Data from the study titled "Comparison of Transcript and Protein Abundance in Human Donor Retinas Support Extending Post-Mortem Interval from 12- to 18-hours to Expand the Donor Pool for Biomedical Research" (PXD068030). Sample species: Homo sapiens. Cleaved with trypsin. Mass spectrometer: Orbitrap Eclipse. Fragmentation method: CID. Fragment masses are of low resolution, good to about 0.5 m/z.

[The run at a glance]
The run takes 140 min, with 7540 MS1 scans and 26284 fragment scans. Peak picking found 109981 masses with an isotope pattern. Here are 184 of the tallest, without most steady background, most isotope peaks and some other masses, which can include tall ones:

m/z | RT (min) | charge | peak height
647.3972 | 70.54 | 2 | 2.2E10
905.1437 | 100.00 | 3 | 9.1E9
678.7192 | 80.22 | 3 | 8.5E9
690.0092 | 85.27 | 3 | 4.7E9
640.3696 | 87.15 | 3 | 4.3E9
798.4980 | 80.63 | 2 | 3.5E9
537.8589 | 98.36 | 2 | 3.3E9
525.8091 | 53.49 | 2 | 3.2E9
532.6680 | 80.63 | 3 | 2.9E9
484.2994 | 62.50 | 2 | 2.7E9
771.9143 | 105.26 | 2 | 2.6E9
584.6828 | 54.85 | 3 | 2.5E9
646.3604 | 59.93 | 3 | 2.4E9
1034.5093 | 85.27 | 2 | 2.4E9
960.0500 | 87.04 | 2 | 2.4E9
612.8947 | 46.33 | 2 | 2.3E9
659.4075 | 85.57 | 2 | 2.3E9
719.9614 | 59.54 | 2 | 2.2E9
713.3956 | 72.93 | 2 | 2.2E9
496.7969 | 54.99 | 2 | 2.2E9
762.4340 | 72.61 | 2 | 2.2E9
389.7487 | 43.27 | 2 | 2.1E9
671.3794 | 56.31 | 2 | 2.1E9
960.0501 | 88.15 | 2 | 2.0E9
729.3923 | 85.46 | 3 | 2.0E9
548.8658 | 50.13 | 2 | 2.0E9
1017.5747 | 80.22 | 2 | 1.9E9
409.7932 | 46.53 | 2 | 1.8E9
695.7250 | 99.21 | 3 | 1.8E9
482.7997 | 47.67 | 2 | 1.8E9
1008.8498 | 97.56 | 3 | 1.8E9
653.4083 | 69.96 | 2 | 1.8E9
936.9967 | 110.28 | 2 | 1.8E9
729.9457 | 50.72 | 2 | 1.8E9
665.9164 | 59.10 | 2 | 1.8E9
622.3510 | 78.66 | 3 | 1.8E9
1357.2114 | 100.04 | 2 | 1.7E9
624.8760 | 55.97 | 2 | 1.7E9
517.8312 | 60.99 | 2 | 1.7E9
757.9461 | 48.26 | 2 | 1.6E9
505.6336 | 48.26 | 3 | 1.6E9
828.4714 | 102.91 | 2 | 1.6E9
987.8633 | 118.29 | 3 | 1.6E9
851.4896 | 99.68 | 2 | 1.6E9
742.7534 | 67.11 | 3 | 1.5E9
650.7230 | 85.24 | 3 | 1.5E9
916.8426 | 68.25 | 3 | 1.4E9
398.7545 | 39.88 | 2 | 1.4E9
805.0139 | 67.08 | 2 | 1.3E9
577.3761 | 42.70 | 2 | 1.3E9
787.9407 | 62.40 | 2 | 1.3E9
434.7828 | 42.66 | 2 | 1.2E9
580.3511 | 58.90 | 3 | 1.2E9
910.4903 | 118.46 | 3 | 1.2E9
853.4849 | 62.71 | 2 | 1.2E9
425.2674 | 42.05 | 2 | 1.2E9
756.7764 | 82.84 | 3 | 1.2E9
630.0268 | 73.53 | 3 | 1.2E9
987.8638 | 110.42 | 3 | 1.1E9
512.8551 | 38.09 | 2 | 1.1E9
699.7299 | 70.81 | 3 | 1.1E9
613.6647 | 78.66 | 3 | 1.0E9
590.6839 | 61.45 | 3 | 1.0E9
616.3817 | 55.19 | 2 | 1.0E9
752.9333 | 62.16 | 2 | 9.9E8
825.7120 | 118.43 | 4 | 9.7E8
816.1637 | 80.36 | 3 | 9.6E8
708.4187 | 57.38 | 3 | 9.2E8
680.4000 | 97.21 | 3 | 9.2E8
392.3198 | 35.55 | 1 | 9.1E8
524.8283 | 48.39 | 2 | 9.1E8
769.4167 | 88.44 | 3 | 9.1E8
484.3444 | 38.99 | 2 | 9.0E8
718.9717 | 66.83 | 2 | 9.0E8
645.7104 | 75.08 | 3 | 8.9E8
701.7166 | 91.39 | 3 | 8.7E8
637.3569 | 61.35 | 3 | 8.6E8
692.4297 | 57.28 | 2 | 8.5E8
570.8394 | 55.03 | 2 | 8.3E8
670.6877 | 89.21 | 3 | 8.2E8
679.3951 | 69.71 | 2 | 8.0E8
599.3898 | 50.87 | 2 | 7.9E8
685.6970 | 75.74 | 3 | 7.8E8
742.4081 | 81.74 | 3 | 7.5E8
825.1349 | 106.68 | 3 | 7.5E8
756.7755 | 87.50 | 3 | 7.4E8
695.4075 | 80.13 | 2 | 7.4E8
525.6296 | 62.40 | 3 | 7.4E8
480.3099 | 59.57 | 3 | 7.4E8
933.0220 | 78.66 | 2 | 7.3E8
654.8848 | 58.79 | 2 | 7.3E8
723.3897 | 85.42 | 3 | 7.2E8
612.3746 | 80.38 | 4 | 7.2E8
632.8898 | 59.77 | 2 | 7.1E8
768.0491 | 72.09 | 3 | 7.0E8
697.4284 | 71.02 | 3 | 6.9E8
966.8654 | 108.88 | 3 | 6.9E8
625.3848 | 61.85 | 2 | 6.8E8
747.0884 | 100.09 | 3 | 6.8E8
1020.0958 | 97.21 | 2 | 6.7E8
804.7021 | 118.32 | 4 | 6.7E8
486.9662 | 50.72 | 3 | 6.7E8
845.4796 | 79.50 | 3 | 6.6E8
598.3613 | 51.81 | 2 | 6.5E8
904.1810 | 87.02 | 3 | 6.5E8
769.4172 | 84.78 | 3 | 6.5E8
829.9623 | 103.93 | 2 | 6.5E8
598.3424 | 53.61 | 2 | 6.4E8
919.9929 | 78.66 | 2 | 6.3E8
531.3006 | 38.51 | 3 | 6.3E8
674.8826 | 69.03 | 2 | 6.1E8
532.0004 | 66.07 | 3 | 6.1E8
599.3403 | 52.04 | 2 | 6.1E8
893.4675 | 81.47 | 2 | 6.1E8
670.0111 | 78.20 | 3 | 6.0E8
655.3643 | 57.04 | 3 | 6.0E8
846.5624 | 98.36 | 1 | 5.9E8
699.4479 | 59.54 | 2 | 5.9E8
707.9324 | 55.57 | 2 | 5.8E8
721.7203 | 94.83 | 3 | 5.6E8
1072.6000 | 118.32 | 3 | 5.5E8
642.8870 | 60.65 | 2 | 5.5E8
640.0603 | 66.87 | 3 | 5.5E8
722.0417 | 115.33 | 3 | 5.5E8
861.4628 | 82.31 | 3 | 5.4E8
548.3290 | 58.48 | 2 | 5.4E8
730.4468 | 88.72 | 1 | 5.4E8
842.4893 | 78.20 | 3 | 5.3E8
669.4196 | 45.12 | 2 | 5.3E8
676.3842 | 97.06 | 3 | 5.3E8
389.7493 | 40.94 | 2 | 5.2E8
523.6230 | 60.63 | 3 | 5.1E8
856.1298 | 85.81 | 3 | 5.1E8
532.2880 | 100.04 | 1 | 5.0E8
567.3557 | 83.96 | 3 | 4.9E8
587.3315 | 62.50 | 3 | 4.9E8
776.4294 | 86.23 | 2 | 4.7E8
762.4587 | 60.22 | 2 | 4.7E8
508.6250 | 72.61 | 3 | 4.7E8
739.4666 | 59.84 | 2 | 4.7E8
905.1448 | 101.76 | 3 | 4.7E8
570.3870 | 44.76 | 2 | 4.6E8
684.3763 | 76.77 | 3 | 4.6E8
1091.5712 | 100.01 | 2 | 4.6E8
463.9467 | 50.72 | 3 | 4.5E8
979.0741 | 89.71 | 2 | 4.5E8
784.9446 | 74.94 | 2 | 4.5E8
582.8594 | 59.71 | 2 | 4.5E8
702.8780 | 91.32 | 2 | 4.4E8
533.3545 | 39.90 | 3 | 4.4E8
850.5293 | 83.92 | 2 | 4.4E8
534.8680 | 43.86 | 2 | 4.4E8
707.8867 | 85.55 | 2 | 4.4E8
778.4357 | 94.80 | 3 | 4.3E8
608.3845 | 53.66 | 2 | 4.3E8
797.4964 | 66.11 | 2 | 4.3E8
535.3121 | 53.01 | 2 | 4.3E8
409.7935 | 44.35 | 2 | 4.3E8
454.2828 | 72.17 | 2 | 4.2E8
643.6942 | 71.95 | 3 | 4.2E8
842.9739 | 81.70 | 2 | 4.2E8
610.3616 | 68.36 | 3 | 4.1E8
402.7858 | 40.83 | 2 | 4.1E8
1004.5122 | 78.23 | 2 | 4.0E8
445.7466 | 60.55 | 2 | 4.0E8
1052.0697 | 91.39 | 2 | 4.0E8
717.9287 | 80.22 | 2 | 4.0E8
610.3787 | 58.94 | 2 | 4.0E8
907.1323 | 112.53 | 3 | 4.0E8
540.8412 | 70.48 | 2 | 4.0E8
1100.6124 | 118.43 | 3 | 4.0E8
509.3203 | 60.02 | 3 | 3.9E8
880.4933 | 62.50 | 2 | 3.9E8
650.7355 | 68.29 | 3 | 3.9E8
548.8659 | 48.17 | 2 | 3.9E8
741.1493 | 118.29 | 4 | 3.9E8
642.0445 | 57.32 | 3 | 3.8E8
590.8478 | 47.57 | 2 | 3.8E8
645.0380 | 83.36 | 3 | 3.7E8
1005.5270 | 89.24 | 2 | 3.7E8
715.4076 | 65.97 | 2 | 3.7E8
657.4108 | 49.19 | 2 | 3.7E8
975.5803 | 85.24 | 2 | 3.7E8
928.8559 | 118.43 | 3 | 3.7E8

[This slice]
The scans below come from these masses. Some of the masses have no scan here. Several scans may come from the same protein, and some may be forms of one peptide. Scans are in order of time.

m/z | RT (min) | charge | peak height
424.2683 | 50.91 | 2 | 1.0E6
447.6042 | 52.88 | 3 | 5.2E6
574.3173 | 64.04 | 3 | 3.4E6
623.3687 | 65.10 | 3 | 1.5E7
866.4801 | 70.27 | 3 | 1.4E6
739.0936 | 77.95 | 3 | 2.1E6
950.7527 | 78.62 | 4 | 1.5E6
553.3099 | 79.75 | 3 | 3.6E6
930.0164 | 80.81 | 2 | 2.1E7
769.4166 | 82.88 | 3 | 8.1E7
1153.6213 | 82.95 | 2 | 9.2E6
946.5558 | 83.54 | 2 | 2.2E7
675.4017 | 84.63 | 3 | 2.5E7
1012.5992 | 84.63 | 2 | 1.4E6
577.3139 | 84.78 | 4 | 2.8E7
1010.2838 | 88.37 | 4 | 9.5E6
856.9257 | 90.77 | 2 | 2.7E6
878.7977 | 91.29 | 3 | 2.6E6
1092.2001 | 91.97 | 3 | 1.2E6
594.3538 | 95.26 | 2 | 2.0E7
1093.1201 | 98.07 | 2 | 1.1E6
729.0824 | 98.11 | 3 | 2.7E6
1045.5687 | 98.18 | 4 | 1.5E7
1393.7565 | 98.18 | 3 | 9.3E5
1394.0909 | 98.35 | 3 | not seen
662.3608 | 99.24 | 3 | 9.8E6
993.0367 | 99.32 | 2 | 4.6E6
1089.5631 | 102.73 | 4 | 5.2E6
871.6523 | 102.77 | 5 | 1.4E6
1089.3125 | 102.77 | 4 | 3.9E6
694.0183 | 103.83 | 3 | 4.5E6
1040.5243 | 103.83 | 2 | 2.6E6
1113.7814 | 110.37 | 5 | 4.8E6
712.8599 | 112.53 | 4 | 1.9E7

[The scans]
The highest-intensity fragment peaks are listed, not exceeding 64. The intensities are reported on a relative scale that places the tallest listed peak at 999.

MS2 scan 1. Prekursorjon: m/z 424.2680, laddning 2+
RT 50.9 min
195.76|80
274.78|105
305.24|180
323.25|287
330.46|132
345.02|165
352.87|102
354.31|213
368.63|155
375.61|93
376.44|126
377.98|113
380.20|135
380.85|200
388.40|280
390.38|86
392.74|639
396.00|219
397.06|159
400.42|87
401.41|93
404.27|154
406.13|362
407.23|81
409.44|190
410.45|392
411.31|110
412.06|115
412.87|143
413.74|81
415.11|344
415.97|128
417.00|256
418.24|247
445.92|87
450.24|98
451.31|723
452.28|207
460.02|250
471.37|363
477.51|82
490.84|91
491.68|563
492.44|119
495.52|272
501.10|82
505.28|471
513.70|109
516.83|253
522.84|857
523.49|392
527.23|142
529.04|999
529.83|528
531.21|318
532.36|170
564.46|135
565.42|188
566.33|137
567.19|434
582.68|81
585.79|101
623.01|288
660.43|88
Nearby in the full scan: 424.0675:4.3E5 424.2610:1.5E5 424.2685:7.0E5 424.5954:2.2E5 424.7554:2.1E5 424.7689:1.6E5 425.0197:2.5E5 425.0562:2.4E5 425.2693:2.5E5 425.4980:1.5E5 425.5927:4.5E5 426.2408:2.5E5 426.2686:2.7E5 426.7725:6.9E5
Fragment annotation: nothing assigned
Candidates, best first: none found

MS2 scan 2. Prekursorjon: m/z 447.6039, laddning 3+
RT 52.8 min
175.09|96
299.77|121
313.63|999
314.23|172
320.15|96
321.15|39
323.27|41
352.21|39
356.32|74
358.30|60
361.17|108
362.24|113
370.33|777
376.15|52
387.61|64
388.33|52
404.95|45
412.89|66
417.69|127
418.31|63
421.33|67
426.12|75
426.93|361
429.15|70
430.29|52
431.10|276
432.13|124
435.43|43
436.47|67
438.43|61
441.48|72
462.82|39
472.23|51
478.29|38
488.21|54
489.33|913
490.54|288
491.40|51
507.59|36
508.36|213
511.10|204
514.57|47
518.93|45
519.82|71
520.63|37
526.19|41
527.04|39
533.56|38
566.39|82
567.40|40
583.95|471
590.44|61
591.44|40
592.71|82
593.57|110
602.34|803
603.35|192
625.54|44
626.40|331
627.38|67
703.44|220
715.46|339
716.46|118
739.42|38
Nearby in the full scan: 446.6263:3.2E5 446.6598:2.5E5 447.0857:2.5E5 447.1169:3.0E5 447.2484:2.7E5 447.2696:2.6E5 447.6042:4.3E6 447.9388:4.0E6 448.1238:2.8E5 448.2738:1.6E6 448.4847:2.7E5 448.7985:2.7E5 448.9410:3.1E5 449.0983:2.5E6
Fragment annotation: y1 = 175.09, b3^2 = 313.63, y6^2 = 358.30, y3 = 361.17, b4^2 = 370.33, y7-18^2 or b5-18^2 = 417.69, b1 = 418.31, y7^2 or b5^2 = 426.93, b2 or y4 = 489.33, b8^2 = 583.95, y5 = 602.34, y5 13C = 603.35, b3 = 626.40, b3 13C = 627.38, y6 = 715.46, y6 13C = 716.46, b4 = 739.42
Candidates, best first:
1) (+304.21)-LAHLLQADR	0.99
Protein: Cone cGMP-specific 3',5'-cyclic phosphodiesterase subunit alpha' (PDE6C, P51160)

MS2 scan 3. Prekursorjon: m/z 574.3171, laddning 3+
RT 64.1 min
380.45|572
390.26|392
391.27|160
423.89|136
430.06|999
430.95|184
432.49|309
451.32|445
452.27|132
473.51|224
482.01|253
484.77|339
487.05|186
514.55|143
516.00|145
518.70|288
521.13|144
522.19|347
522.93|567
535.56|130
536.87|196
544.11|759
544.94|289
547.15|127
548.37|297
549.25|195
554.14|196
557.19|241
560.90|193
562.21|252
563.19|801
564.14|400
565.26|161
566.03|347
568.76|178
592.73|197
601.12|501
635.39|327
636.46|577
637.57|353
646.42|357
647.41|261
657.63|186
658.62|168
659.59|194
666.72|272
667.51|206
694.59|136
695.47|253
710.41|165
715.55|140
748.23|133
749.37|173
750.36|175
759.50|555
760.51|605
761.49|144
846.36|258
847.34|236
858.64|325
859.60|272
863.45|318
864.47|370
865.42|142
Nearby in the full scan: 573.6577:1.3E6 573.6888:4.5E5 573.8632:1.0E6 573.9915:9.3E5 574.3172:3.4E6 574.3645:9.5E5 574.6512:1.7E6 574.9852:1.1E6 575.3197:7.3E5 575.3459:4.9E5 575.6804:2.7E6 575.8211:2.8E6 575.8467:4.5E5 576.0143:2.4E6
Fragment annotation: y3 = 390.26, y8^2 = 432.49, y9^2 = 482.01, b6^2 = 487.05, b7^2 = 544.11, b9^2 = 601.12, y6 = 635.39, b3 = 646.42, y7 = 749.37, b4 = 759.50, b5 = 858.64, y8 = 863.45
Candidates, best first:
1) (+304.21)-IDILVNNGGMSQR	0.99
Protein: Dehydrogenase/reductase SDR family member 7 (DHRS7, Q9Y394)

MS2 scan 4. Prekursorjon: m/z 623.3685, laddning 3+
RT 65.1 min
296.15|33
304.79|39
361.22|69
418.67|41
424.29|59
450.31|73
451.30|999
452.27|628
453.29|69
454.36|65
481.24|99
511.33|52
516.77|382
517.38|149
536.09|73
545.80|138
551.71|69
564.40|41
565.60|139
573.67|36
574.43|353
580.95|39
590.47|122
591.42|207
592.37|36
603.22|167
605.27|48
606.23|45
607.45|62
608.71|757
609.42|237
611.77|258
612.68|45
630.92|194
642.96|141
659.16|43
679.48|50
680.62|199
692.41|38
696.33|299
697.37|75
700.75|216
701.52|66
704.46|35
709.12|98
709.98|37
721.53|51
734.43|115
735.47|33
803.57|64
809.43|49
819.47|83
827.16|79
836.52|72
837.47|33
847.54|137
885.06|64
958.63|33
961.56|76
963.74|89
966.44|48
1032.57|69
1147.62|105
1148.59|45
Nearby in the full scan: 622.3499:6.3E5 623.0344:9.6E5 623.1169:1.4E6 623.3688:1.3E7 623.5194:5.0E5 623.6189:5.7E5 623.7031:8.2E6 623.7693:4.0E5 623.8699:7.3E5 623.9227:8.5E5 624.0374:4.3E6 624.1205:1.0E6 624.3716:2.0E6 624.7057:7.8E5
Fragment annotation: y2^2 = 304.79, y3^2 = 361.22, y1 = 451.30, b6^2 = 481.24, y6^2 = 511.33, b7^2 = 516.77, b8-18^2 = 565.60, b8^2 = 574.43, y2-18 = 590.47, y2-17 = 591.42, y2-17 13C = 592.37, b9^2 = 630.92, y3-17 = 704.46, y10^2 = 709.12, y3 = 721.53, b4 = 734.43, b4 13C = 735.47, y4-17 = 819.47, y4 = 836.52, y4 13C = 837.47, b5 = 847.54, b6 = 961.56, b7 = 1032.57, b8 = 1147.62, b8 13C = 1148.59
Candidates, best first:
1) (+304.21)-FPGQLNADLR(+0.98)K(+304.21)	0.90
Protein: Tubulin beta-4B chain (TUBB4B, P68371) (or a close relative)

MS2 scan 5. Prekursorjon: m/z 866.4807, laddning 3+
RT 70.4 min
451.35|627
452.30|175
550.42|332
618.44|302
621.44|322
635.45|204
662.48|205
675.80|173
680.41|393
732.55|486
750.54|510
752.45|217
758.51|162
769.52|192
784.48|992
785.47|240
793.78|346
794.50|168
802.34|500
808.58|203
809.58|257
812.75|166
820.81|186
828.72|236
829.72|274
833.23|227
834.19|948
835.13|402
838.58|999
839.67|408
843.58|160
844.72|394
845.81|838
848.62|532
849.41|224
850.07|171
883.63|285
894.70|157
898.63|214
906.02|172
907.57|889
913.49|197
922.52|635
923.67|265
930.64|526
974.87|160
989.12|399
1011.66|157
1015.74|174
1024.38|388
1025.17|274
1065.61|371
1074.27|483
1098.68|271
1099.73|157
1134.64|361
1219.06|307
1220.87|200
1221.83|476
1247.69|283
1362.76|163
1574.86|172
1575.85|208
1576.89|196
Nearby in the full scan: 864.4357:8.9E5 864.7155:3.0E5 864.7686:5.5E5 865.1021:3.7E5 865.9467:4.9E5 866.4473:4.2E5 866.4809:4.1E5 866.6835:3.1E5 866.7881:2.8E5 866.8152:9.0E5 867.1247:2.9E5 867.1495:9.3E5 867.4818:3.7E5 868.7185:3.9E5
Fragment annotation: y1 = 451.35, y2 = 550.42, y8^2 = 618.44, y3 = 621.44, y9^2 = 675.80, y10^2 = 732.55, b11^2 = 750.54, b4 = 752.45, y4 = 784.48, y4 13C = 785.47, b12^2 = 793.78, b5 = 809.58, y12^2 = 838.58, y5 = 883.63, b14-18^2 = 898.63, b14^2 = 907.57, b6 = 922.52, b15^2 = 989.12, y6 = 1011.66, b16-18^2 = 1015.74, b16^2 = 1024.38, b17^2 = 1074.27, y7 = 1098.68, y7 13C = 1099.73, b8 = 1134.64, b9 = 1247.69, b10 = 1362.76
Candidates, best first:
1) (+304.21)-FTAQGLPDLN(+0.98)HSQVYAVK(+304.21)	0.99
Protein: Regulator of nonsense transcripts 1 (UPF1, Q92900)

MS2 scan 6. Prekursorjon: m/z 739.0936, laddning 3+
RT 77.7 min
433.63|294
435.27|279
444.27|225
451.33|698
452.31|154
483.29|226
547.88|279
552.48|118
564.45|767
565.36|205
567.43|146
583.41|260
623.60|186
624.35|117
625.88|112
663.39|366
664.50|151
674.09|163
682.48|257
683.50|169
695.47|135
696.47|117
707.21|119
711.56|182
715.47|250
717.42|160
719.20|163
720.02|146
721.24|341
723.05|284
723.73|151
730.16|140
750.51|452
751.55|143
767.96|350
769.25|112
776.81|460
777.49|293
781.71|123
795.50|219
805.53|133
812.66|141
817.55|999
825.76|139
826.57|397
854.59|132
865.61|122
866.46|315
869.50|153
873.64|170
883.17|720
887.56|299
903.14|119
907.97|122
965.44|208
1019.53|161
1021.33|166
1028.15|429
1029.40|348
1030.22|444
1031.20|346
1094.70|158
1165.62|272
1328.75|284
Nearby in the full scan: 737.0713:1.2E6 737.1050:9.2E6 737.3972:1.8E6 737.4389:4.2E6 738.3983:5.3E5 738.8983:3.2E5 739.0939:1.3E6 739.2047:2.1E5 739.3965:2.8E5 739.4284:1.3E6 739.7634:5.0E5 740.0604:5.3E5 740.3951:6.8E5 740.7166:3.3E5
Fragment annotation: y1 = 451.33, y1 13C = 452.31, b7^2 = 547.88, y2 = 564.45, y2 13C = 565.36, b2 or b8^2 = 583.41, y8^2 = 625.88, y3 = 663.39, y3 13C = 664.50, b3 = 682.48, y4 = 750.51, y4 13C = 751.55, b11^2 = 776.81, b4 = 795.50, b12^2 = 826.57, b5 = 866.46, b13^2 = 883.17, y5 = 887.56, b7 = 1094.70, b8 = 1165.62, b9 = 1328.75
Candidates, best first:
1) (+304.21)-DYVLAVEAYHSVIK(+304.21)	0.99
Protein: Trafficking protein particle complex subunit 12 (TRAPPC12, Q8WVT3)

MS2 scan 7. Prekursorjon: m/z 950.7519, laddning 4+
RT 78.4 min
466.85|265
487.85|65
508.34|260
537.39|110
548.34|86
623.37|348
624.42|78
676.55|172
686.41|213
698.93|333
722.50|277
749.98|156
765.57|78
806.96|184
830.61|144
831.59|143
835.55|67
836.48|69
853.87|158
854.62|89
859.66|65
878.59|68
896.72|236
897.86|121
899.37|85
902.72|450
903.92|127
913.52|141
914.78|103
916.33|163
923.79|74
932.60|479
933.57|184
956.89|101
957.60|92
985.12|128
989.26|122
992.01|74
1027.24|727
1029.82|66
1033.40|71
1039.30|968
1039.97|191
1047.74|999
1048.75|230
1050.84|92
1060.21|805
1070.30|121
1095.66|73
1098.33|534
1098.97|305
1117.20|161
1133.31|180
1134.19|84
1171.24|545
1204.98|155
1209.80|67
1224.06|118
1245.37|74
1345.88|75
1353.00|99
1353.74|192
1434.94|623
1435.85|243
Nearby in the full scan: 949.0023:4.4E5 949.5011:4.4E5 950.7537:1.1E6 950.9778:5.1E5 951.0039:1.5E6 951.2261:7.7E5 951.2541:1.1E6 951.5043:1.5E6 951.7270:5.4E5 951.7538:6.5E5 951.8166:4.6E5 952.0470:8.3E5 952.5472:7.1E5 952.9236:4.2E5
Fragment annotation: y6^2 = 466.85, b6^2 = 487.85, y2 = 508.34, b7^2 = 537.39, y7^2 = 548.34, y3 = 623.37, y3 13C = 624.42, b9^2 = 676.55, b12^3 = 698.93, y4 = 722.50, b10^2 = 749.98, b15^3 = 806.96, b16^3 = 830.61, y5 = 835.55, b17^3 = 859.66, b18^3 = 902.72, y6 = 932.60, y6 13C = 933.57, b21^3 = 1027.24, b12^2 = 1047.74, b22^3 = 1060.21, y14^2 = 1070.30, y7 = 1095.66, b23^3 = 1098.33, b15^2 = 1209.80, b16^2 = 1245.37, b18^2 = 1353.00, b19^2 = 1434.94
Candidates, best first:
1) (+304.21)-GTHMENVYDFYK(+304.21)PNLASEYPIVDGK(+304.21)	0.99
Protein: Hydroxymethylglutaryl-CoA synthase, mitochondrial (HMGCS2, P54868)

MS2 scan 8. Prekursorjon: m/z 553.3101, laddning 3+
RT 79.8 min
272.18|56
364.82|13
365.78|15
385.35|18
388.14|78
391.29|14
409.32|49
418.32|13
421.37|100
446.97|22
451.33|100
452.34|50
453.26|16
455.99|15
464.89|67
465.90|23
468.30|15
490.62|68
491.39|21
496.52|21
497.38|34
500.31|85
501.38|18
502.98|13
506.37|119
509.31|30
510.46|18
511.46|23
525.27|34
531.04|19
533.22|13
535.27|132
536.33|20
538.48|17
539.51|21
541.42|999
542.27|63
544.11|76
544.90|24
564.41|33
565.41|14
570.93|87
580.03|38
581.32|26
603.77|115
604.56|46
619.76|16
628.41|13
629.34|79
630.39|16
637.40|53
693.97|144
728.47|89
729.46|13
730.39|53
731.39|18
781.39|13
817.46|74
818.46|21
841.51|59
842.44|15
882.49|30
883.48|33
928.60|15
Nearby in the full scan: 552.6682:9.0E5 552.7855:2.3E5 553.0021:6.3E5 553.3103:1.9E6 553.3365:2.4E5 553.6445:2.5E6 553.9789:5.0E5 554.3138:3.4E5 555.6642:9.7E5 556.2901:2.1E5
Fragment annotation: y2 = 272.18, y7^2 = 409.32, b4^2 = 421.37, b5^2 = 464.89, y4 = 500.31, y4 13C = 501.38, b6-18^2 = 506.37, y9^2 = 539.51, b7-18^2 = 570.93, b7^2 = 580.03, b2 = 581.32, y5 = 629.34, y5 13C = 630.39, b8^2 = 637.40, b9^2 = 693.97, b3 = 728.47, b3 13C = 729.46, y6 = 730.39, y6 13C = 731.39, y7 = 817.46, y7 13C = 818.46, b4 = 841.51, b4 13C = 842.44, b5 = 928.60
Candidates, best first:
1) (+304.21)-IYFLSTEDLPR	0.90
Protein: A-type potassium channel modulatory protein DPP6 (DPP6, P42658)

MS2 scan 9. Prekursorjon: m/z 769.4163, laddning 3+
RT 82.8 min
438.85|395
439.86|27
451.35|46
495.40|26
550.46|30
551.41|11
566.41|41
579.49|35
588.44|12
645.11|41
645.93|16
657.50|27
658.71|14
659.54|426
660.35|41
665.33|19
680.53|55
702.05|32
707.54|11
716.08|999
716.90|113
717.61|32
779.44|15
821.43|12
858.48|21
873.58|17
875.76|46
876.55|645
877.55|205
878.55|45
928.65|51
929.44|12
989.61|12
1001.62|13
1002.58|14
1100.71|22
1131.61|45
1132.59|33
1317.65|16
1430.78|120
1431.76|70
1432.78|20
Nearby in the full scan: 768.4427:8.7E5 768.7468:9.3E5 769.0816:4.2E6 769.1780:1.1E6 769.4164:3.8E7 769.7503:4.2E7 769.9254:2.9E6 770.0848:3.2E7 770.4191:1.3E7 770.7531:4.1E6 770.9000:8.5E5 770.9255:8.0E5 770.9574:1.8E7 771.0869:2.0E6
Fragment annotation: y5^2 = 438.85, y1 = 451.35, y6^2 = 495.40, y2 = 550.46, y2 13C = 551.41, b7^2 = 566.41, y7-18^2 = 579.49, b8^2 = 659.54, b9^2 = 716.08, y5-18 = 858.48, y5 = 876.55, y5 13C = 877.55, b13^2 = 928.65, y6 = 989.61, b6 = 1002.58, b7 = 1131.61, b7 13C = 1132.59, b8 = 1317.65, b9 = 1430.78, b9 13C = 1431.76
Candidates, best first:
1) (+304.21)-NSSYFVEWIPNN(+0.98)VK(+304.21)	0.90
Protein: Tubulin beta-4B chain (TUBB4B, P68371) (or a close relative)

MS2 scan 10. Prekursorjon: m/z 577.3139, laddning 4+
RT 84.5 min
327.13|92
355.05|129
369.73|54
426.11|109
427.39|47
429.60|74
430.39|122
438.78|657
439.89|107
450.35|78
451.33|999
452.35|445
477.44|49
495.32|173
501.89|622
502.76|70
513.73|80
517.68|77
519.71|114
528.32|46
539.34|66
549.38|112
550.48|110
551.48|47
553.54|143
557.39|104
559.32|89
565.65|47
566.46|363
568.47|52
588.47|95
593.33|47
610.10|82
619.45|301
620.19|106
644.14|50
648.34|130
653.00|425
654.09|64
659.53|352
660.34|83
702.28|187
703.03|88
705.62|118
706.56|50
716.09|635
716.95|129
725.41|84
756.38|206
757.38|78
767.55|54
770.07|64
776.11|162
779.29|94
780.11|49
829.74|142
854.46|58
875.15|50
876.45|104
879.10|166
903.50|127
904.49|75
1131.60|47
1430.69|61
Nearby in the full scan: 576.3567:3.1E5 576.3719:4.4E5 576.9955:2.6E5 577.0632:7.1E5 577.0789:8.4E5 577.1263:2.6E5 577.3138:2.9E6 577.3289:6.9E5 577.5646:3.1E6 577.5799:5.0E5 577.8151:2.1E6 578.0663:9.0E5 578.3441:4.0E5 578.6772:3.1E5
Same neutral mass as scan 9, in a different charge state, but 2 min later. Shared peaks include scan 9's b7^2, b8^2, b9, b9^2, y1, y5, y5^2 and y6^2.
Fragment annotation: y5^2 = 438.78, y1 = 451.33, y6^2 = 495.32, b6^2 = 501.89, b7-18^2 = 557.39, b7^2 = 566.46, y7^2 = 588.47, b3 = 593.33, y3-17 = 648.34, y8^2 = 653.00, b8^2 = 659.53, y9^2 = 702.28, b9^2 = 716.09, b4 = 756.38, b4 13C = 757.38, y10^2 = 776.11, y4 = 779.29, y4 13C = 780.11, y5 = 876.45, b12^2 = 879.10, b5 = 903.50, b5 13C = 904.49, b7 = 1131.60, b9 = 1430.69
Candidates, best first:
1) (+304.21)-NSSYFVEWIPNN(+0.98)VK(+304.21)	0.75
2) (+304.21)-NSSYFVEWIPN(+0.98)NVK(+304.21)	0.25
The doubt is over which residue is modified.
Protein: Tubulin beta-4B chain (TUBB4B, P68371) (or a close relative)

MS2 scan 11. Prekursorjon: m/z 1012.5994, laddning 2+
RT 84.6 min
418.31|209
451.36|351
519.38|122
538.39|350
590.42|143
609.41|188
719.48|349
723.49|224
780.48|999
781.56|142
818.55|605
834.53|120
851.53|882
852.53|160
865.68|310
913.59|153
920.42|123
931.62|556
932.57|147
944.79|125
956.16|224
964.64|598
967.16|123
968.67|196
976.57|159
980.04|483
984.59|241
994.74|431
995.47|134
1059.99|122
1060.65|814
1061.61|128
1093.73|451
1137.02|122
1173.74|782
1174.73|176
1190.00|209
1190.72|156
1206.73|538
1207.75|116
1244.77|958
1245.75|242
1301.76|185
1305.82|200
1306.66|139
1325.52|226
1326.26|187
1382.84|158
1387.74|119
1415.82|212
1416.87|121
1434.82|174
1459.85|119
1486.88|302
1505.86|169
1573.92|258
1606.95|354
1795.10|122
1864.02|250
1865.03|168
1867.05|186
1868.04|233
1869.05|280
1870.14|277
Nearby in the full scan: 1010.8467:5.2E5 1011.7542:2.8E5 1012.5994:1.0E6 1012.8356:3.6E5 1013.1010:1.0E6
Fragment annotation: b1 = 418.31, y1 = 451.36, b2 = 519.38, y2 = 538.39, b3 = 590.42, y3 = 609.41, b4 = 719.48, y4 = 723.49, y5 = 780.48, y5 13C = 781.56, b5 = 818.55, y6-17 = 834.53, y6 = 851.53, y6 13C = 852.53, b6-18 = 913.59, b6 = 931.62, b6 13C = 932.57, y7 = 964.64, b7 = 1060.65, b7 13C = 1061.61, y8 = 1093.73, b8 = 1173.74, b8 13C = 1174.73, y9 = 1206.73, y9 13C = 1207.75, b9 = 1244.77, b9 13C = 1245.75, b10 = 1301.76, y10 = 1305.82, y10 13C = 1306.66, b11 = 1415.82, y11 = 1434.82, b12 = 1486.88, y12 = 1505.86, b13 = 1573.92, y13 = 1606.95
Candidates, best first:
1) (+304.21)-LTAEVLELAGNASK(+304.21)	0.99
Protein: Histone H2A.Z (H2AZ1, P0C0S5) (or a close relative)

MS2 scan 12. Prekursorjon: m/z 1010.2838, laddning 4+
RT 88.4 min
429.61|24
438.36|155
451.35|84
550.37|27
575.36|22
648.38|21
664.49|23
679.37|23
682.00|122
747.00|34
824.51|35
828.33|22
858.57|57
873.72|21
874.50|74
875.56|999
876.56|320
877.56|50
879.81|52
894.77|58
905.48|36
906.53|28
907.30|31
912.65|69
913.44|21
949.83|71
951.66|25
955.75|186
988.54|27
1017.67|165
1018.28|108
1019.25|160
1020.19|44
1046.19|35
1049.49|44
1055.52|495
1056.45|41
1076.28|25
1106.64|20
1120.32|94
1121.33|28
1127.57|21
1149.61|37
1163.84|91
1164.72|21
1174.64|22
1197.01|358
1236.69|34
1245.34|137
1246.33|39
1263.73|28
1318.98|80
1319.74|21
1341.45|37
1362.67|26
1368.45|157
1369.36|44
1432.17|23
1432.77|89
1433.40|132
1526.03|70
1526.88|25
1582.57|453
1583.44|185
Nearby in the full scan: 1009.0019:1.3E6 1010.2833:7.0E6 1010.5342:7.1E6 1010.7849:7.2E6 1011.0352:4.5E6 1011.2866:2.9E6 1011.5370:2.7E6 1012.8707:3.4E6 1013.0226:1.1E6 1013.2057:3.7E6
Fragment annotation: y5^2 = 438.36, y1 = 451.35, y2 = 550.37, b3 = 648.38, y3 = 664.49, b9^2 = 682.00, y5-17 = 858.57, y5 = 875.56, y5 13C = 876.56, b5 = 905.48, y6 = 988.54, b12^2 = 1019.25, b14^2 = 1120.32, b7 = 1149.61, b15^2 = 1163.84, y7 = 1174.64, b16^2 = 1245.34, b8 = 1263.73, b9 = 1362.67, b18^2 = 1368.45, b19^2 = 1432.77, b20^2 = 1526.03, b21^2 = 1582.57
Candidates, best first:
1) (+304.21)-EVDEQMLNVQNK(+304.21)N(+0.98)SSYFVEWIPNNVK(+304.21)	0.50
2) (+304.21)-EVDEQMLNVQN(+0.98)K(+304.21)NSSYFVEWIPNNVK(+304.21)	0.35
3) (+304.21)-EVDEQMLNVQ(+0.98)NK(+304.21)NSSYFVEWIPNNVK(+304.21)	0.10
The doubt is over which residue is modified.
Protein: Tubulin beta-4B chain (TUBB4B, P68371) (or a close relative)

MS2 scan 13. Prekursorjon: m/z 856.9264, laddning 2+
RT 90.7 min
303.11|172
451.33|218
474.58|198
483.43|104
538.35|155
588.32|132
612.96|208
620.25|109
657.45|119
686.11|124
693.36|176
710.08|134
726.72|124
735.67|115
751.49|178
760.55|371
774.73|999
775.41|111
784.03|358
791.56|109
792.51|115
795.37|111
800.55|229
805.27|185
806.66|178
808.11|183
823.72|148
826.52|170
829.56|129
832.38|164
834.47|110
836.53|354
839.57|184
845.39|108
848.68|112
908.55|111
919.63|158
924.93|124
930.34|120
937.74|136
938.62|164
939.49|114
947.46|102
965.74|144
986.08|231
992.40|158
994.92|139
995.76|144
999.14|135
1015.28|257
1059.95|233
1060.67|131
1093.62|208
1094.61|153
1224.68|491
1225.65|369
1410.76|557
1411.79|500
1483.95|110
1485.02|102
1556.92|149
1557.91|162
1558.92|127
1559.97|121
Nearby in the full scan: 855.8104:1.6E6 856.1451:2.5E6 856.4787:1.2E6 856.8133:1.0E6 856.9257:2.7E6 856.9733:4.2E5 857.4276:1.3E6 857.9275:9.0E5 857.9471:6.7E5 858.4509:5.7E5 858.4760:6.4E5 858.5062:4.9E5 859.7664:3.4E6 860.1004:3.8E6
Fragment annotation: y2 = 303.11, b3 = 588.32, y4 = 620.25, b4 = 751.49, b10^2 = 774.73, y6-17 = 832.38, a5 = 836.53, b6-18 = 947.46, b7 = 1093.62, b7 13C = 1094.61, b8 = 1224.68, b8 13C = 1225.65, b9 = 1410.76, b9 13C = 1411.79
Candidates, best first:
1) (+304.21)-GPEYLTQMWHF	0.98
Protein: Importin-5 (IPO5, O00410)

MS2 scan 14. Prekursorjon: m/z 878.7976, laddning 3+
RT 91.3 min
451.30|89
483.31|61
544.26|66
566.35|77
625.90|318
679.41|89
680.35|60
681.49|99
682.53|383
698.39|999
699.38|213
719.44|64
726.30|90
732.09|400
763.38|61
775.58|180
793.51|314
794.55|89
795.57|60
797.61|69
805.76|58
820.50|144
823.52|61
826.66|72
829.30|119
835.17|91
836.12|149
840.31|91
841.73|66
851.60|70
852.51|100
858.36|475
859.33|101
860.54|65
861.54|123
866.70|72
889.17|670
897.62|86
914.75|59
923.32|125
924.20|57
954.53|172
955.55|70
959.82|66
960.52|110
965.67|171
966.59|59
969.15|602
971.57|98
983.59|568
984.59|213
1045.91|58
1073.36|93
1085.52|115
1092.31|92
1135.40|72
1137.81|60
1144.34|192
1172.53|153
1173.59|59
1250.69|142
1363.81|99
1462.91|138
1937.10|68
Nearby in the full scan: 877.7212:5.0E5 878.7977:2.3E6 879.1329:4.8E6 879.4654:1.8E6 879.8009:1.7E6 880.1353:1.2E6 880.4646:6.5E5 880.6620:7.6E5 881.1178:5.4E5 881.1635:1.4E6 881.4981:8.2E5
Fragment annotation: y5 = 544.26, b9^2 = 625.90, b10^2 = 682.53, y7 = 698.39, y7 13C = 699.38, b4 = 719.44, b11^2 = 732.09, b12^2 = 775.58, b5 = 820.50, b13-18^2 = 823.52, y8-18 = 840.31, y8 = 858.36, y8 13C = 859.33, b14^2 = 889.17, y9-17 = 954.53, b15^2 = 969.15, y9 = 971.57, b6 = 983.59, b6 13C = 984.59, y10 = 1085.52, b8 = 1137.81, b19^2 = 1144.34, y11 = 1172.53, y11 13C = 1173.59, b9 = 1250.69, b10 = 1363.81, b11 = 1462.91, b15 = 1937.10
Candidates, best first:
1) (+304.21)-TELATYPGIIVSNIC(+57.02)PGPVQSN	0.99
Protein: Dehydrogenase/reductase SDR family member 7 (DHRS7, Q9Y394)

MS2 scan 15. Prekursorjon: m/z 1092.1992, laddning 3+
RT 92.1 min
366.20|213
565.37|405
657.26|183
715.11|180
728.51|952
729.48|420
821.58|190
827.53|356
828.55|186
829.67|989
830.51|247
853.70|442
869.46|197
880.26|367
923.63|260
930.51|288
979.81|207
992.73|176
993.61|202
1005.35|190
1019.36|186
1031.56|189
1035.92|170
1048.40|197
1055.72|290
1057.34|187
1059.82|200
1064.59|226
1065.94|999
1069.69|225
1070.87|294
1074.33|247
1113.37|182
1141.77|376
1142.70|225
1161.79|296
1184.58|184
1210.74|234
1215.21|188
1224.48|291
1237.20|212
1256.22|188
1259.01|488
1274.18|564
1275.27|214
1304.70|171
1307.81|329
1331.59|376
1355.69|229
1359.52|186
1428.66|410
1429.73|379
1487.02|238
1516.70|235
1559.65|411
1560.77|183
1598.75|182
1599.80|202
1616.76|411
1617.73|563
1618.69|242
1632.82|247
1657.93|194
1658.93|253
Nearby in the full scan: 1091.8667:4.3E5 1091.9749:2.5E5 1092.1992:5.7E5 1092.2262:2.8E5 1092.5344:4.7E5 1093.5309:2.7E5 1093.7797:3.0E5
Fragment annotation: y2 = 565.37, y3 = 728.51, y3 13C = 729.48, y4 = 827.53, y4 13C = 828.55, y11^2 = 829.67, b4 = 869.46, y12^2 = 880.26, y13^2 = 923.63, y6 = 1069.69, b7 = 1184.58, b18-18^2 = 1215.21, b18^2 = 1224.48, b9 = 1428.66, b9 13C = 1429.73, y10 = 1560.77, b11-18 = 1598.75, b11-18 13C = 1599.80, b11 = 1616.76, y11 = 1657.93
Candidates, best first:
1) (+304.21)-MC(+57.02)SWSLDMLSTPQESM(+15.99)ELVYNK(+304.21) at M+1	0.75
2) (+304.21)-MC(+57.02)SWSLDMLSTPQ(+0.98)ESM(+15.99)ELVYNK(+304.21)	0.10
The 1 Da shift has two readings: isotope or deamidation.
Protein: Cytoplasmic dynein 1 intermediate chain 1 (DYNC1I1, O14576)

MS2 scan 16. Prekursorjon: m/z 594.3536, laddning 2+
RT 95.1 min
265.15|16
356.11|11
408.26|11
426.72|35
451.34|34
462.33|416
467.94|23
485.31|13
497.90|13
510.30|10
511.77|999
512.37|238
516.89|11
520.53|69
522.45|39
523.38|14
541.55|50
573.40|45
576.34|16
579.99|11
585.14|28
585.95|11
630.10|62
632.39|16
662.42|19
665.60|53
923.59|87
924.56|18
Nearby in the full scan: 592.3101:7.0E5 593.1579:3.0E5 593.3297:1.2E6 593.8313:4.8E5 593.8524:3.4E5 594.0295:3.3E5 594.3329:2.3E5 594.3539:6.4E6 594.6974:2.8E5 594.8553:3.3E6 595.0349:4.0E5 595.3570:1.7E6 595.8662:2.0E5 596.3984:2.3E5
Fragment annotation: y2 = 265.15, b6 = 923.59, b6 13C = 924.56
Candidates, best first:
1) (+304.21)-YLTVAAVF	0.50
Protein: Tubulin beta-4B chain (TUBB4B, P68371) (or a close relative), if the peptide is right

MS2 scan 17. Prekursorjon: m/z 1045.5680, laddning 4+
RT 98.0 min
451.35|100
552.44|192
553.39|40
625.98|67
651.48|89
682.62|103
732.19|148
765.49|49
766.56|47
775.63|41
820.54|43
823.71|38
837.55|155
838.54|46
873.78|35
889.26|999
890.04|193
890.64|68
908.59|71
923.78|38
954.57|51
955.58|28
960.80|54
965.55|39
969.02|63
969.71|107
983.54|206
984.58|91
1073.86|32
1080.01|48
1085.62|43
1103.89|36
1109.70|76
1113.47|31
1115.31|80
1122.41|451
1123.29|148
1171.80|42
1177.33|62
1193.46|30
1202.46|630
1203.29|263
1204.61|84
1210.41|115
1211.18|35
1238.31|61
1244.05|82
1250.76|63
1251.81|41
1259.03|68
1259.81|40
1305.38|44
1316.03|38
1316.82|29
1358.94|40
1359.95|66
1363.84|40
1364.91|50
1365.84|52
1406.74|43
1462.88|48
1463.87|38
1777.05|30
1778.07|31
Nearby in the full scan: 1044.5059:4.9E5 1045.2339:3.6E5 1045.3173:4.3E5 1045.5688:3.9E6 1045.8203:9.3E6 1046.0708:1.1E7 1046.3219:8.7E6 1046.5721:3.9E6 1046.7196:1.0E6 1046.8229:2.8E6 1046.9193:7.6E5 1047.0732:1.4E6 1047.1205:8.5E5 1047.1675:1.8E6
Against scan 14, this peptide measures about 1544.87 Da heavier. Recurring here: that scan's b6, b9, b10, b10^2, b11, b11^2 and b14^2.
Fragment annotation: y1 = 451.35, y2 = 552.44, y2 13C = 553.39, y3 = 651.48, b10^2 = 682.62, b11^2 = 732.19, y5 = 837.55, y5 13C = 838.54, b14^2 = 889.26, y6-18 = 890.64, y6 = 908.59, b6-18 = 965.55, b6 = 983.54, b6 13C = 984.58, y18^2 = 1073.86, b18-18^2 = 1085.62, a8 = 1109.70, y19^2 = 1122.41, y20^2 = 1202.46, b9 = 1250.76, b10 = 1363.84, b11 = 1462.88, b11 13C = 1463.87, b14 = 1777.05, b14 13C = 1778.07
Candidates, best first:
1) (+304.21)-TELATYPGIIVSNIC(+57.02)PGPVQSNIVENSLAGEVTK(+304.21)	0.90
Protein: Dehydrogenase/reductase SDR family member 7 (DHRS7, Q9Y394)

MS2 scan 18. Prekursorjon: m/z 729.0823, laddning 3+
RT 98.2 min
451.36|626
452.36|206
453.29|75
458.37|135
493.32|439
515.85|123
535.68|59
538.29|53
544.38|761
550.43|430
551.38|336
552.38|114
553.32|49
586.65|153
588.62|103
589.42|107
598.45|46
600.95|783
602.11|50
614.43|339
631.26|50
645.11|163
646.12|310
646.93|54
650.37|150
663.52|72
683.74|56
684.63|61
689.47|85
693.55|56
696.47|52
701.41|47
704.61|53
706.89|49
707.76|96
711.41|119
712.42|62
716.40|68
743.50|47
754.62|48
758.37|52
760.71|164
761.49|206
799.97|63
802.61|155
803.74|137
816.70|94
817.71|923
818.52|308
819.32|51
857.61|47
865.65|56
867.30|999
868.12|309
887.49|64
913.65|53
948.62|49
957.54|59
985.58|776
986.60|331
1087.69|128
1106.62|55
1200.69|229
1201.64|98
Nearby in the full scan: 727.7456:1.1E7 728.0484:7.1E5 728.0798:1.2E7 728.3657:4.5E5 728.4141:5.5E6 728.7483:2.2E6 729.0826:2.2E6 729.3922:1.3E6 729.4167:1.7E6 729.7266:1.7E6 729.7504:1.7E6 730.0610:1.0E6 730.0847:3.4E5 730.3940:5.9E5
Fragment annotation: b6^2 = 458.37, y9^2 = 493.32, b7^2 = 515.85, b9^2 = 600.95, b4 = 689.47, y6 = 716.40, b5 = 802.61, b15^2 = 913.65, y9 = 985.58, y9 13C = 986.60, b8 = 1087.69, b9 = 1200.69, b9 13C = 1201.64
Candidates, best first:
1) (+304.21)-GDLVILDGIPTAGWLQGR	0.90
Protein: Dynamin-binding protein (DNMBP, Q6XZF7)

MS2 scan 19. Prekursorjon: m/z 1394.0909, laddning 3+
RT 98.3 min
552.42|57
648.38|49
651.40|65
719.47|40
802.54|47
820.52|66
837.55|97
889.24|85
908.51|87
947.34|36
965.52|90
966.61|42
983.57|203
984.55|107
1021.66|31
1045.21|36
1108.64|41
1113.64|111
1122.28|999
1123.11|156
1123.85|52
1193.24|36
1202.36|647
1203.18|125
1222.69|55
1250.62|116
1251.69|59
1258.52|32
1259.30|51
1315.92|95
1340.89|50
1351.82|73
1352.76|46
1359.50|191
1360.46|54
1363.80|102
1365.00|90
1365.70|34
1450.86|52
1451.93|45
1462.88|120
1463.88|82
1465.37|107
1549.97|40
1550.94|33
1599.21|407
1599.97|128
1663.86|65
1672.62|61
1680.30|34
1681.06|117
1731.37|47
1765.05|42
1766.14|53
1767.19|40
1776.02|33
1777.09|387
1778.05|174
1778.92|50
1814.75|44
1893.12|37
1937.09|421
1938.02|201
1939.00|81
Fragment annotation: y2 = 552.42, b3 = 648.38, y3 = 651.40, b4 = 719.47, b5-18 = 802.54, y5 = 837.55, b14^2 = 889.24, y6 = 908.51, b6-18 = 965.52, b6-18 13C = 966.61, b6 = 983.57, b6 13C = 984.55, y7 = 1021.66, y17^2 = 1045.21, y8 = 1108.64, y19^2 = 1122.28, y20-18^2 = 1193.24, y20^2 = 1202.36, y9 = 1222.69, b9 = 1250.62, y22^2 = 1315.92, y10 = 1351.82, y10 13C = 1352.76, y23^2 = 1359.50, b10 = 1363.80, b10 13C = 1365.00, y11 = 1450.86, y11 13C = 1451.93, b11 = 1462.88, b11 13C = 1463.88, y25^2 = 1465.37, b12 = 1549.97, b12 13C = 1550.94, y28^2 = 1599.21, b13 = 1663.86, y29^2 = 1680.30, y14 = 1765.05, y14 13C = 1766.14, b14 = 1777.09, b14 13C = 1778.05, y15 = 1893.12, b15 = 1937.09, b15 13C = 1938.02
Candidates, best first:
1) (+304.21)-TELATYPGIIVSNIC(+57.02)PGPVQSNIVENSLAGEVTK(+304.21) at M+1	0.80
2) (+304.21)-TELATYPGIIVSN(+0.98)IC(+57.02)PGPVQSNIVENSLAGEVTK(+304.21)	0.05
Protein: Dehydrogenase/reductase SDR family member 7 (DHRS7, Q9Y394)

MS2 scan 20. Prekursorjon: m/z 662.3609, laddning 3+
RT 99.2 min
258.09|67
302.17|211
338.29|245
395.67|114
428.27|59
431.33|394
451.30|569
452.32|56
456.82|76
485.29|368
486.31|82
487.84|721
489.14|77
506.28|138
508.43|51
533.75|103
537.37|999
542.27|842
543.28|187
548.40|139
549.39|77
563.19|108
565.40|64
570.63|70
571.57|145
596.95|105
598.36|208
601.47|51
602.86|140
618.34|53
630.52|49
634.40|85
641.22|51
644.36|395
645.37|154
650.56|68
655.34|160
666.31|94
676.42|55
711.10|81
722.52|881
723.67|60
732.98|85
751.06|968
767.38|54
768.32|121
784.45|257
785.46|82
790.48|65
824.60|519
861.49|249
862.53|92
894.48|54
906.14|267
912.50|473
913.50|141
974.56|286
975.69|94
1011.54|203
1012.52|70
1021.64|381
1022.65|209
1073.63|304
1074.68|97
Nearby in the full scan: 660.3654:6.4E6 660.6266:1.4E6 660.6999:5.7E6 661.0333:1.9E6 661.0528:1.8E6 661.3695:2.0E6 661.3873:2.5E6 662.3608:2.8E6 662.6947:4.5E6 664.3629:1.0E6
Fragment annotation: y2 = 338.29, y7^2 = 456.82, y3 = 485.29, y3 13C = 486.31, b6^2 = 487.84, y8^2 = 506.28, b7^2 = 537.37, y4 = 542.27, y4 13C = 543.28, b2 or y9^2 = 563.19, y10^2 = 598.36, b8^2 = 601.47, y5 = 655.34, b3 = 676.42, b10^2 = 722.52, b11^2 = 751.06, y6 = 784.45, y6 13C = 785.46, b4 = 790.48, b12^2 = 824.60, b5 = 861.49, b5 13C = 862.53, y7-18 = 894.48, b13^2 = 906.14, y7 = 912.50, y7 13C = 913.50, b6 = 974.56, b6 13C = 975.69, y8 = 1011.54, y8 13C = 1012.52, b7 = 1073.63, b7 13C = 1074.68
Candidates, best first:
1) (+304.21)-EEINALVQELGFYR	0.99
Protein: Selenoprotein M (SELENOM, Q8WWX9)

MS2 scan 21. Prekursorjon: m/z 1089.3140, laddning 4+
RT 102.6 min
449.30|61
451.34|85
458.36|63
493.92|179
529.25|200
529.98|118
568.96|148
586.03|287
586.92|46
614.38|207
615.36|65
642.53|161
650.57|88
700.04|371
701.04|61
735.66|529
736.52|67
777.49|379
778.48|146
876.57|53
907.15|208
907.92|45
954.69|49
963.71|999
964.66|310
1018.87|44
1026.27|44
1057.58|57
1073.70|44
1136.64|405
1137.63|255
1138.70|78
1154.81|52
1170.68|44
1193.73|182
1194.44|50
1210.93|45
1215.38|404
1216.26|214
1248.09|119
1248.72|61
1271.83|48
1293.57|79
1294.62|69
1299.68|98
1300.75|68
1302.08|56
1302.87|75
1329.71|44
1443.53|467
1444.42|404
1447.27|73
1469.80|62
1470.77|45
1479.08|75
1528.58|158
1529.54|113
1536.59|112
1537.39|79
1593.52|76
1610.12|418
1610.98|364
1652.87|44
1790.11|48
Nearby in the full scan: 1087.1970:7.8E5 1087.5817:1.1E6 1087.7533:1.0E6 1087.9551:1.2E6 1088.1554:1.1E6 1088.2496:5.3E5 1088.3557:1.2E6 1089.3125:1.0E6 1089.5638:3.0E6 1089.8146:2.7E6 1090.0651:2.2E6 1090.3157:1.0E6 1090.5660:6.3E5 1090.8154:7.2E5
Fragment annotation: y1 = 451.34, b6^2 = 458.36, b7^2 = 493.92, b8^2 = 529.25, y6^2 = 568.96, b9^2 = 586.03, y2 = 614.38, y2 13C = 615.36, b10^2 or a3 = 642.53, y7^2 = 650.57, b11^2 = 700.04, b12^2 = 735.66, y3 = 777.49, y3 13C = 778.48, y4 = 876.57, b15^2 = 907.15, b16-18^2 = 954.69, b16^2 = 963.71, b8 = 1057.58, y6 = 1136.64, y6 13C = 1137.63, b9 = 1170.68, b21^2 = 1210.93, y17^2 = 1215.38, y18^2 = 1271.83, y7 = 1299.68, y7 13C = 1300.75, y21^2 = 1443.53, b12 = 1469.80, b12 13C = 1470.77, y22^2 = 1479.08, b26^2 = 1528.58, y23^2 = 1536.59, b27^2 = 1610.12
Candidates, best first:
1) (+304.21)-HLDSSAAAIIDAPMDIPGLNLSQQEYYPYVYYK(+304.21)	0.99
Protein: V-type proton ATPase subunit C 1 (ATP6V1C1, P21283)

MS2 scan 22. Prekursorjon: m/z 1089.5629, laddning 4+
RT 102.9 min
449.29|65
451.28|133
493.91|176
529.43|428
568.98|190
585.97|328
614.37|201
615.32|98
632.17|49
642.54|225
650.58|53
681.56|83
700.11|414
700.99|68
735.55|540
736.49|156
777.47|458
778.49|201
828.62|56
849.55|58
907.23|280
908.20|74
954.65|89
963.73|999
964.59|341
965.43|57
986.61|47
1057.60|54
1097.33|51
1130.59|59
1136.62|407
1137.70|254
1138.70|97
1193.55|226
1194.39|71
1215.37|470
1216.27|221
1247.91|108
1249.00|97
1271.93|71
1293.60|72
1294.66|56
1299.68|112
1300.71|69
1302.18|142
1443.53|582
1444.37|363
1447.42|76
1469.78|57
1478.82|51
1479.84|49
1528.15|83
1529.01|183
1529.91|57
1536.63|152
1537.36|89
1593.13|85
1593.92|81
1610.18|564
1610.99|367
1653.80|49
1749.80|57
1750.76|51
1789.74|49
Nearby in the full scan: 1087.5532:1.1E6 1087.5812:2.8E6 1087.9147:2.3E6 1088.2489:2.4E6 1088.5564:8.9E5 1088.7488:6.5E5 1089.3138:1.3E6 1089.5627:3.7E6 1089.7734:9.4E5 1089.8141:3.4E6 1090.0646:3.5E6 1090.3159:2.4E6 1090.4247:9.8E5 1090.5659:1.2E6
Fragment annotation: y1 = 451.28, b7^2 = 493.91, b8^2 = 529.43, y6^2 = 568.98, b9^2 = 585.97, y2 = 614.37, y2 13C = 615.32, b10^2 or a3 = 642.54, y7^2 = 650.58, b11^2 = 700.11, b12^2 = 735.55, y3 = 777.47, y3 13C = 778.49, b14^2 = 849.55, b15^2 = 907.23, b16-18^2 = 954.65, b16^2 = 963.73, b7 = 986.61, b8 = 1057.60, b19^2 = 1097.33, y6 = 1136.62, y6 13C = 1137.70, y17^2 = 1215.37, y18^2 = 1271.93, y7 = 1299.68, y7 13C = 1300.71, y21^2 = 1443.53, b12 = 1469.78, y22^2 = 1478.82, b26^2 = 1528.15, y23^2 = 1536.63, y24^2 = 1593.13, b27^2 = 1610.18, b30^2 = 1789.74
Candidates, best first:
1) (+304.21)-HLDSSAAAIIDAPMDIPGLNLSQQEYYPYVYYK(+304.21) at M+1	0.60
2) (+304.21)-HLDSSAAAIIDAPMDIPGLN(+0.98)LSQQEYYPYVYYK(+304.21)	0.20
Protein: V-type proton ATPase subunit C 1 (ATP6V1C1, P21283), if the peptide is right

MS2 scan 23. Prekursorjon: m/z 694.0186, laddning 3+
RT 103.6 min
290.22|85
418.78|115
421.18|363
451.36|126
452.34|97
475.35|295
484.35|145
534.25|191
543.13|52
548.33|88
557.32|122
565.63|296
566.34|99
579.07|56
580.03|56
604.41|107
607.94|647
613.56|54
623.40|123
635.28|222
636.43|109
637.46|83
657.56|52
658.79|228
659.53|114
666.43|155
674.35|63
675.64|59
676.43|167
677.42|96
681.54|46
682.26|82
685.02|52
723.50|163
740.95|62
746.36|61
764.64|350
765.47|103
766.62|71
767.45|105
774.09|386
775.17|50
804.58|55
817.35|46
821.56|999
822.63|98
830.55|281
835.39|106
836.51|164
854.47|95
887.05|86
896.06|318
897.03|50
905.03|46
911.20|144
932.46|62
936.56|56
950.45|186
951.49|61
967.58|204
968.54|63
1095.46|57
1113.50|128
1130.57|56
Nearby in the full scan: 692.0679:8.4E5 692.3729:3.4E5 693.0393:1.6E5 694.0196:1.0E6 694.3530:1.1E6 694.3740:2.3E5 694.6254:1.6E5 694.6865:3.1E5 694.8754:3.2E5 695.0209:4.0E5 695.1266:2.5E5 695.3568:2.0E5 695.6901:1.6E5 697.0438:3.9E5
Fragment annotation: y2 = 290.22, y3 = 421.18, y4 = 534.25, y9^2 = 557.32, b2 = 604.41, b7^2 = 623.40, y5 = 635.28, y5 13C = 636.43, y11^2 = 657.56, b8^2 = 658.79, b9^2 = 723.50, y6-18 = 746.36, b3 = 767.45, b10^2 = 774.09, y7-18 = 817.35, b11-18^2 = 821.56, b11^2 = 830.55, y7 = 835.39, b4-18 = 836.51, b4 = 854.47, b12-18^2 = 887.05, b12^2 = 896.06, y8-18 = 932.46, y8 = 950.45, y8 13C = 951.49, b5 = 967.58, b5 13C = 968.54, y9-18 = 1095.46, y9 = 1113.50, b6 = 1130.57
Candidates, best first:
1) (+304.21)-WLYSLYDAETLMDR	0.99
Protein: Protein cereblon (CRBN, Q96SW2)

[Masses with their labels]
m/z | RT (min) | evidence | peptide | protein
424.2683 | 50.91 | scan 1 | no label | -
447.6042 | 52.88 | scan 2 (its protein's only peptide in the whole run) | (+304.21)-LAHLLQADR | PDE6C (rests on one peptide)
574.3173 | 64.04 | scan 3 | (+304.21)-IDILVNNGGMSQR | DHRS7
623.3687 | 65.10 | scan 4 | (+304.21)-FPGQLNADLR(+0.98)K(+304.21) | TUBB4B (or a close relative)
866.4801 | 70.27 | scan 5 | (+304.21)-FTAQGLPDLN(+0.98)HSQVYAVK(+304.21) | UPF1
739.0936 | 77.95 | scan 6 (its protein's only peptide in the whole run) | (+304.21)-DYVLAVEAYHSVIK(+304.21) | TRAPPC12 (rests on one peptide)
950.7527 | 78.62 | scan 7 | (+304.21)-GTHMENVYDFYK(+304.21)PNLASEYPIVDGK(+304.21) | HMGCS2
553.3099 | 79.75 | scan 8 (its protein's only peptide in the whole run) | (+304.21)-IYFLSTEDLPR | DPP6 (rests on one peptide)
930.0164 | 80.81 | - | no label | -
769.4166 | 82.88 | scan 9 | (+304.21)-NSSYFVEWIPNN(+0.98)VK(+304.21) | TUBB4B (or a close relative)
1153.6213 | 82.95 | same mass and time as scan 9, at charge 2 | (+304.21)-NSSYFVEWIPNN(+0.98)VK(+304.21) | TUBB4B (or a close relative)
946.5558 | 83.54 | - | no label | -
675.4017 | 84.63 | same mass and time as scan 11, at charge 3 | (+304.21)-LTAEVLELAGNASK(+304.21) | H2AZ1 (or a close relative)
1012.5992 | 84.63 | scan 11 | (+304.21)-LTAEVLELAGNASK(+304.21) | H2AZ1 (or a close relative)
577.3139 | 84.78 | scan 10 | (+304.21)-NSSYFVEWIPNN(+0.98)VK(+304.21) (site uncertain) | TUBB4B (or a close relative)
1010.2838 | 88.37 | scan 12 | (+304.21)-EVDEQMLNVQNK(+304.21)N(+0.98)SSYFVEWIPNNVK(+304.21) (site uncertain) | TUBB4B (or a close relative)
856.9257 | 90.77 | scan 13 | (+304.21)-GPEYLTQMWHF | IPO5
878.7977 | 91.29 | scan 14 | (+304.21)-TELATYPGIIVSNIC(+57.02)PGPVQSN | DHRS7
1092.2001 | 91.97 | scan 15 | (+304.21)-MC(+57.02)SWSLDMLSTPQESM(+15.99)ELVYNK(+304.21) at M+1 (uncertain) | DYNC1I1
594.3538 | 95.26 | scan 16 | (+304.21)-YLTVAAVF (uncertain) | TUBB4B (or a close relative), if the peptide is right
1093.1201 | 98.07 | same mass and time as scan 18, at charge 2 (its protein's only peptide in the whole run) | (+304.21)-GDLVILDGIPTAGWLQGR | DNMBP (rests on one peptide)
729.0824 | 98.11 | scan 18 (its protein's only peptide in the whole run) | (+304.21)-GDLVILDGIPTAGWLQGR | DNMBP (rests on one peptide)
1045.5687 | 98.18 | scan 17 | (+304.21)-TELATYPGIIVSNIC(+57.02)PGPVQSNIVENSLAGEVTK(+304.21) | DHRS7
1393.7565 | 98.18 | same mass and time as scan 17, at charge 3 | (+304.21)-TELATYPGIIVSNIC(+57.02)PGPVQSNIVENSLAGEVTK(+304.21) | DHRS7
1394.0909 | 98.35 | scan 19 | (+304.21)-TELATYPGIIVSNIC(+57.02)PGPVQSNIVENSLAGEVTK(+304.21) at M+1 (modification uncertain) | DHRS7
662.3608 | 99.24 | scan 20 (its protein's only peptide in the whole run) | (+304.21)-EEINALVQELGFYR | SELENOM (rests on one peptide)
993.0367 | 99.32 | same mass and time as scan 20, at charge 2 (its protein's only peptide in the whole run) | (+304.21)-EEINALVQELGFYR | SELENOM (rests on one peptide)
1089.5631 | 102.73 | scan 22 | (+304.21)-HLDSSAAAIIDAPMDIPGLNLSQQEYYPYVYYK(+304.21) at M+1 (uncertain) | ATP6V1C1, if the peptide is right
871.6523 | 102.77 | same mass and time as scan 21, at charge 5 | (+304.21)-HLDSSAAAIIDAPMDIPGLNLSQQEYYPYVYYK(+304.21) | ATP6V1C1
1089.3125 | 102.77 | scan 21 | (+304.21)-HLDSSAAAIIDAPMDIPGLNLSQQEYYPYVYYK(+304.21) | ATP6V1C1
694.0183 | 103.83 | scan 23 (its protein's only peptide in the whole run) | (+304.21)-WLYSLYDAETLMDR | CRBN (rests on one peptide)
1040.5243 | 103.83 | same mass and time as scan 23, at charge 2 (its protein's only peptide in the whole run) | (+304.21)-WLYSLYDAETLMDR | CRBN (rests on one peptide)
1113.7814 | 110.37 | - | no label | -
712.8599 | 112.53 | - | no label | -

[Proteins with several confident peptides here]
- Scans 3, 14, 17 and 19: 3 peptides of Dehydrogenase/reductase SDR family member 7 (DHRS7, Q9Y394). These scans cover residues 132-144 and 219-252 of its 339 residues.
- Scans 4, 9, 10 and 12: 3 peptides of Tubulin beta-4B chain (TUBB4B, P68371). These scans cover residues 242-252 and 325-350 of its 445 residues. Each could also come from a close relative. Scan 16 may belong here too.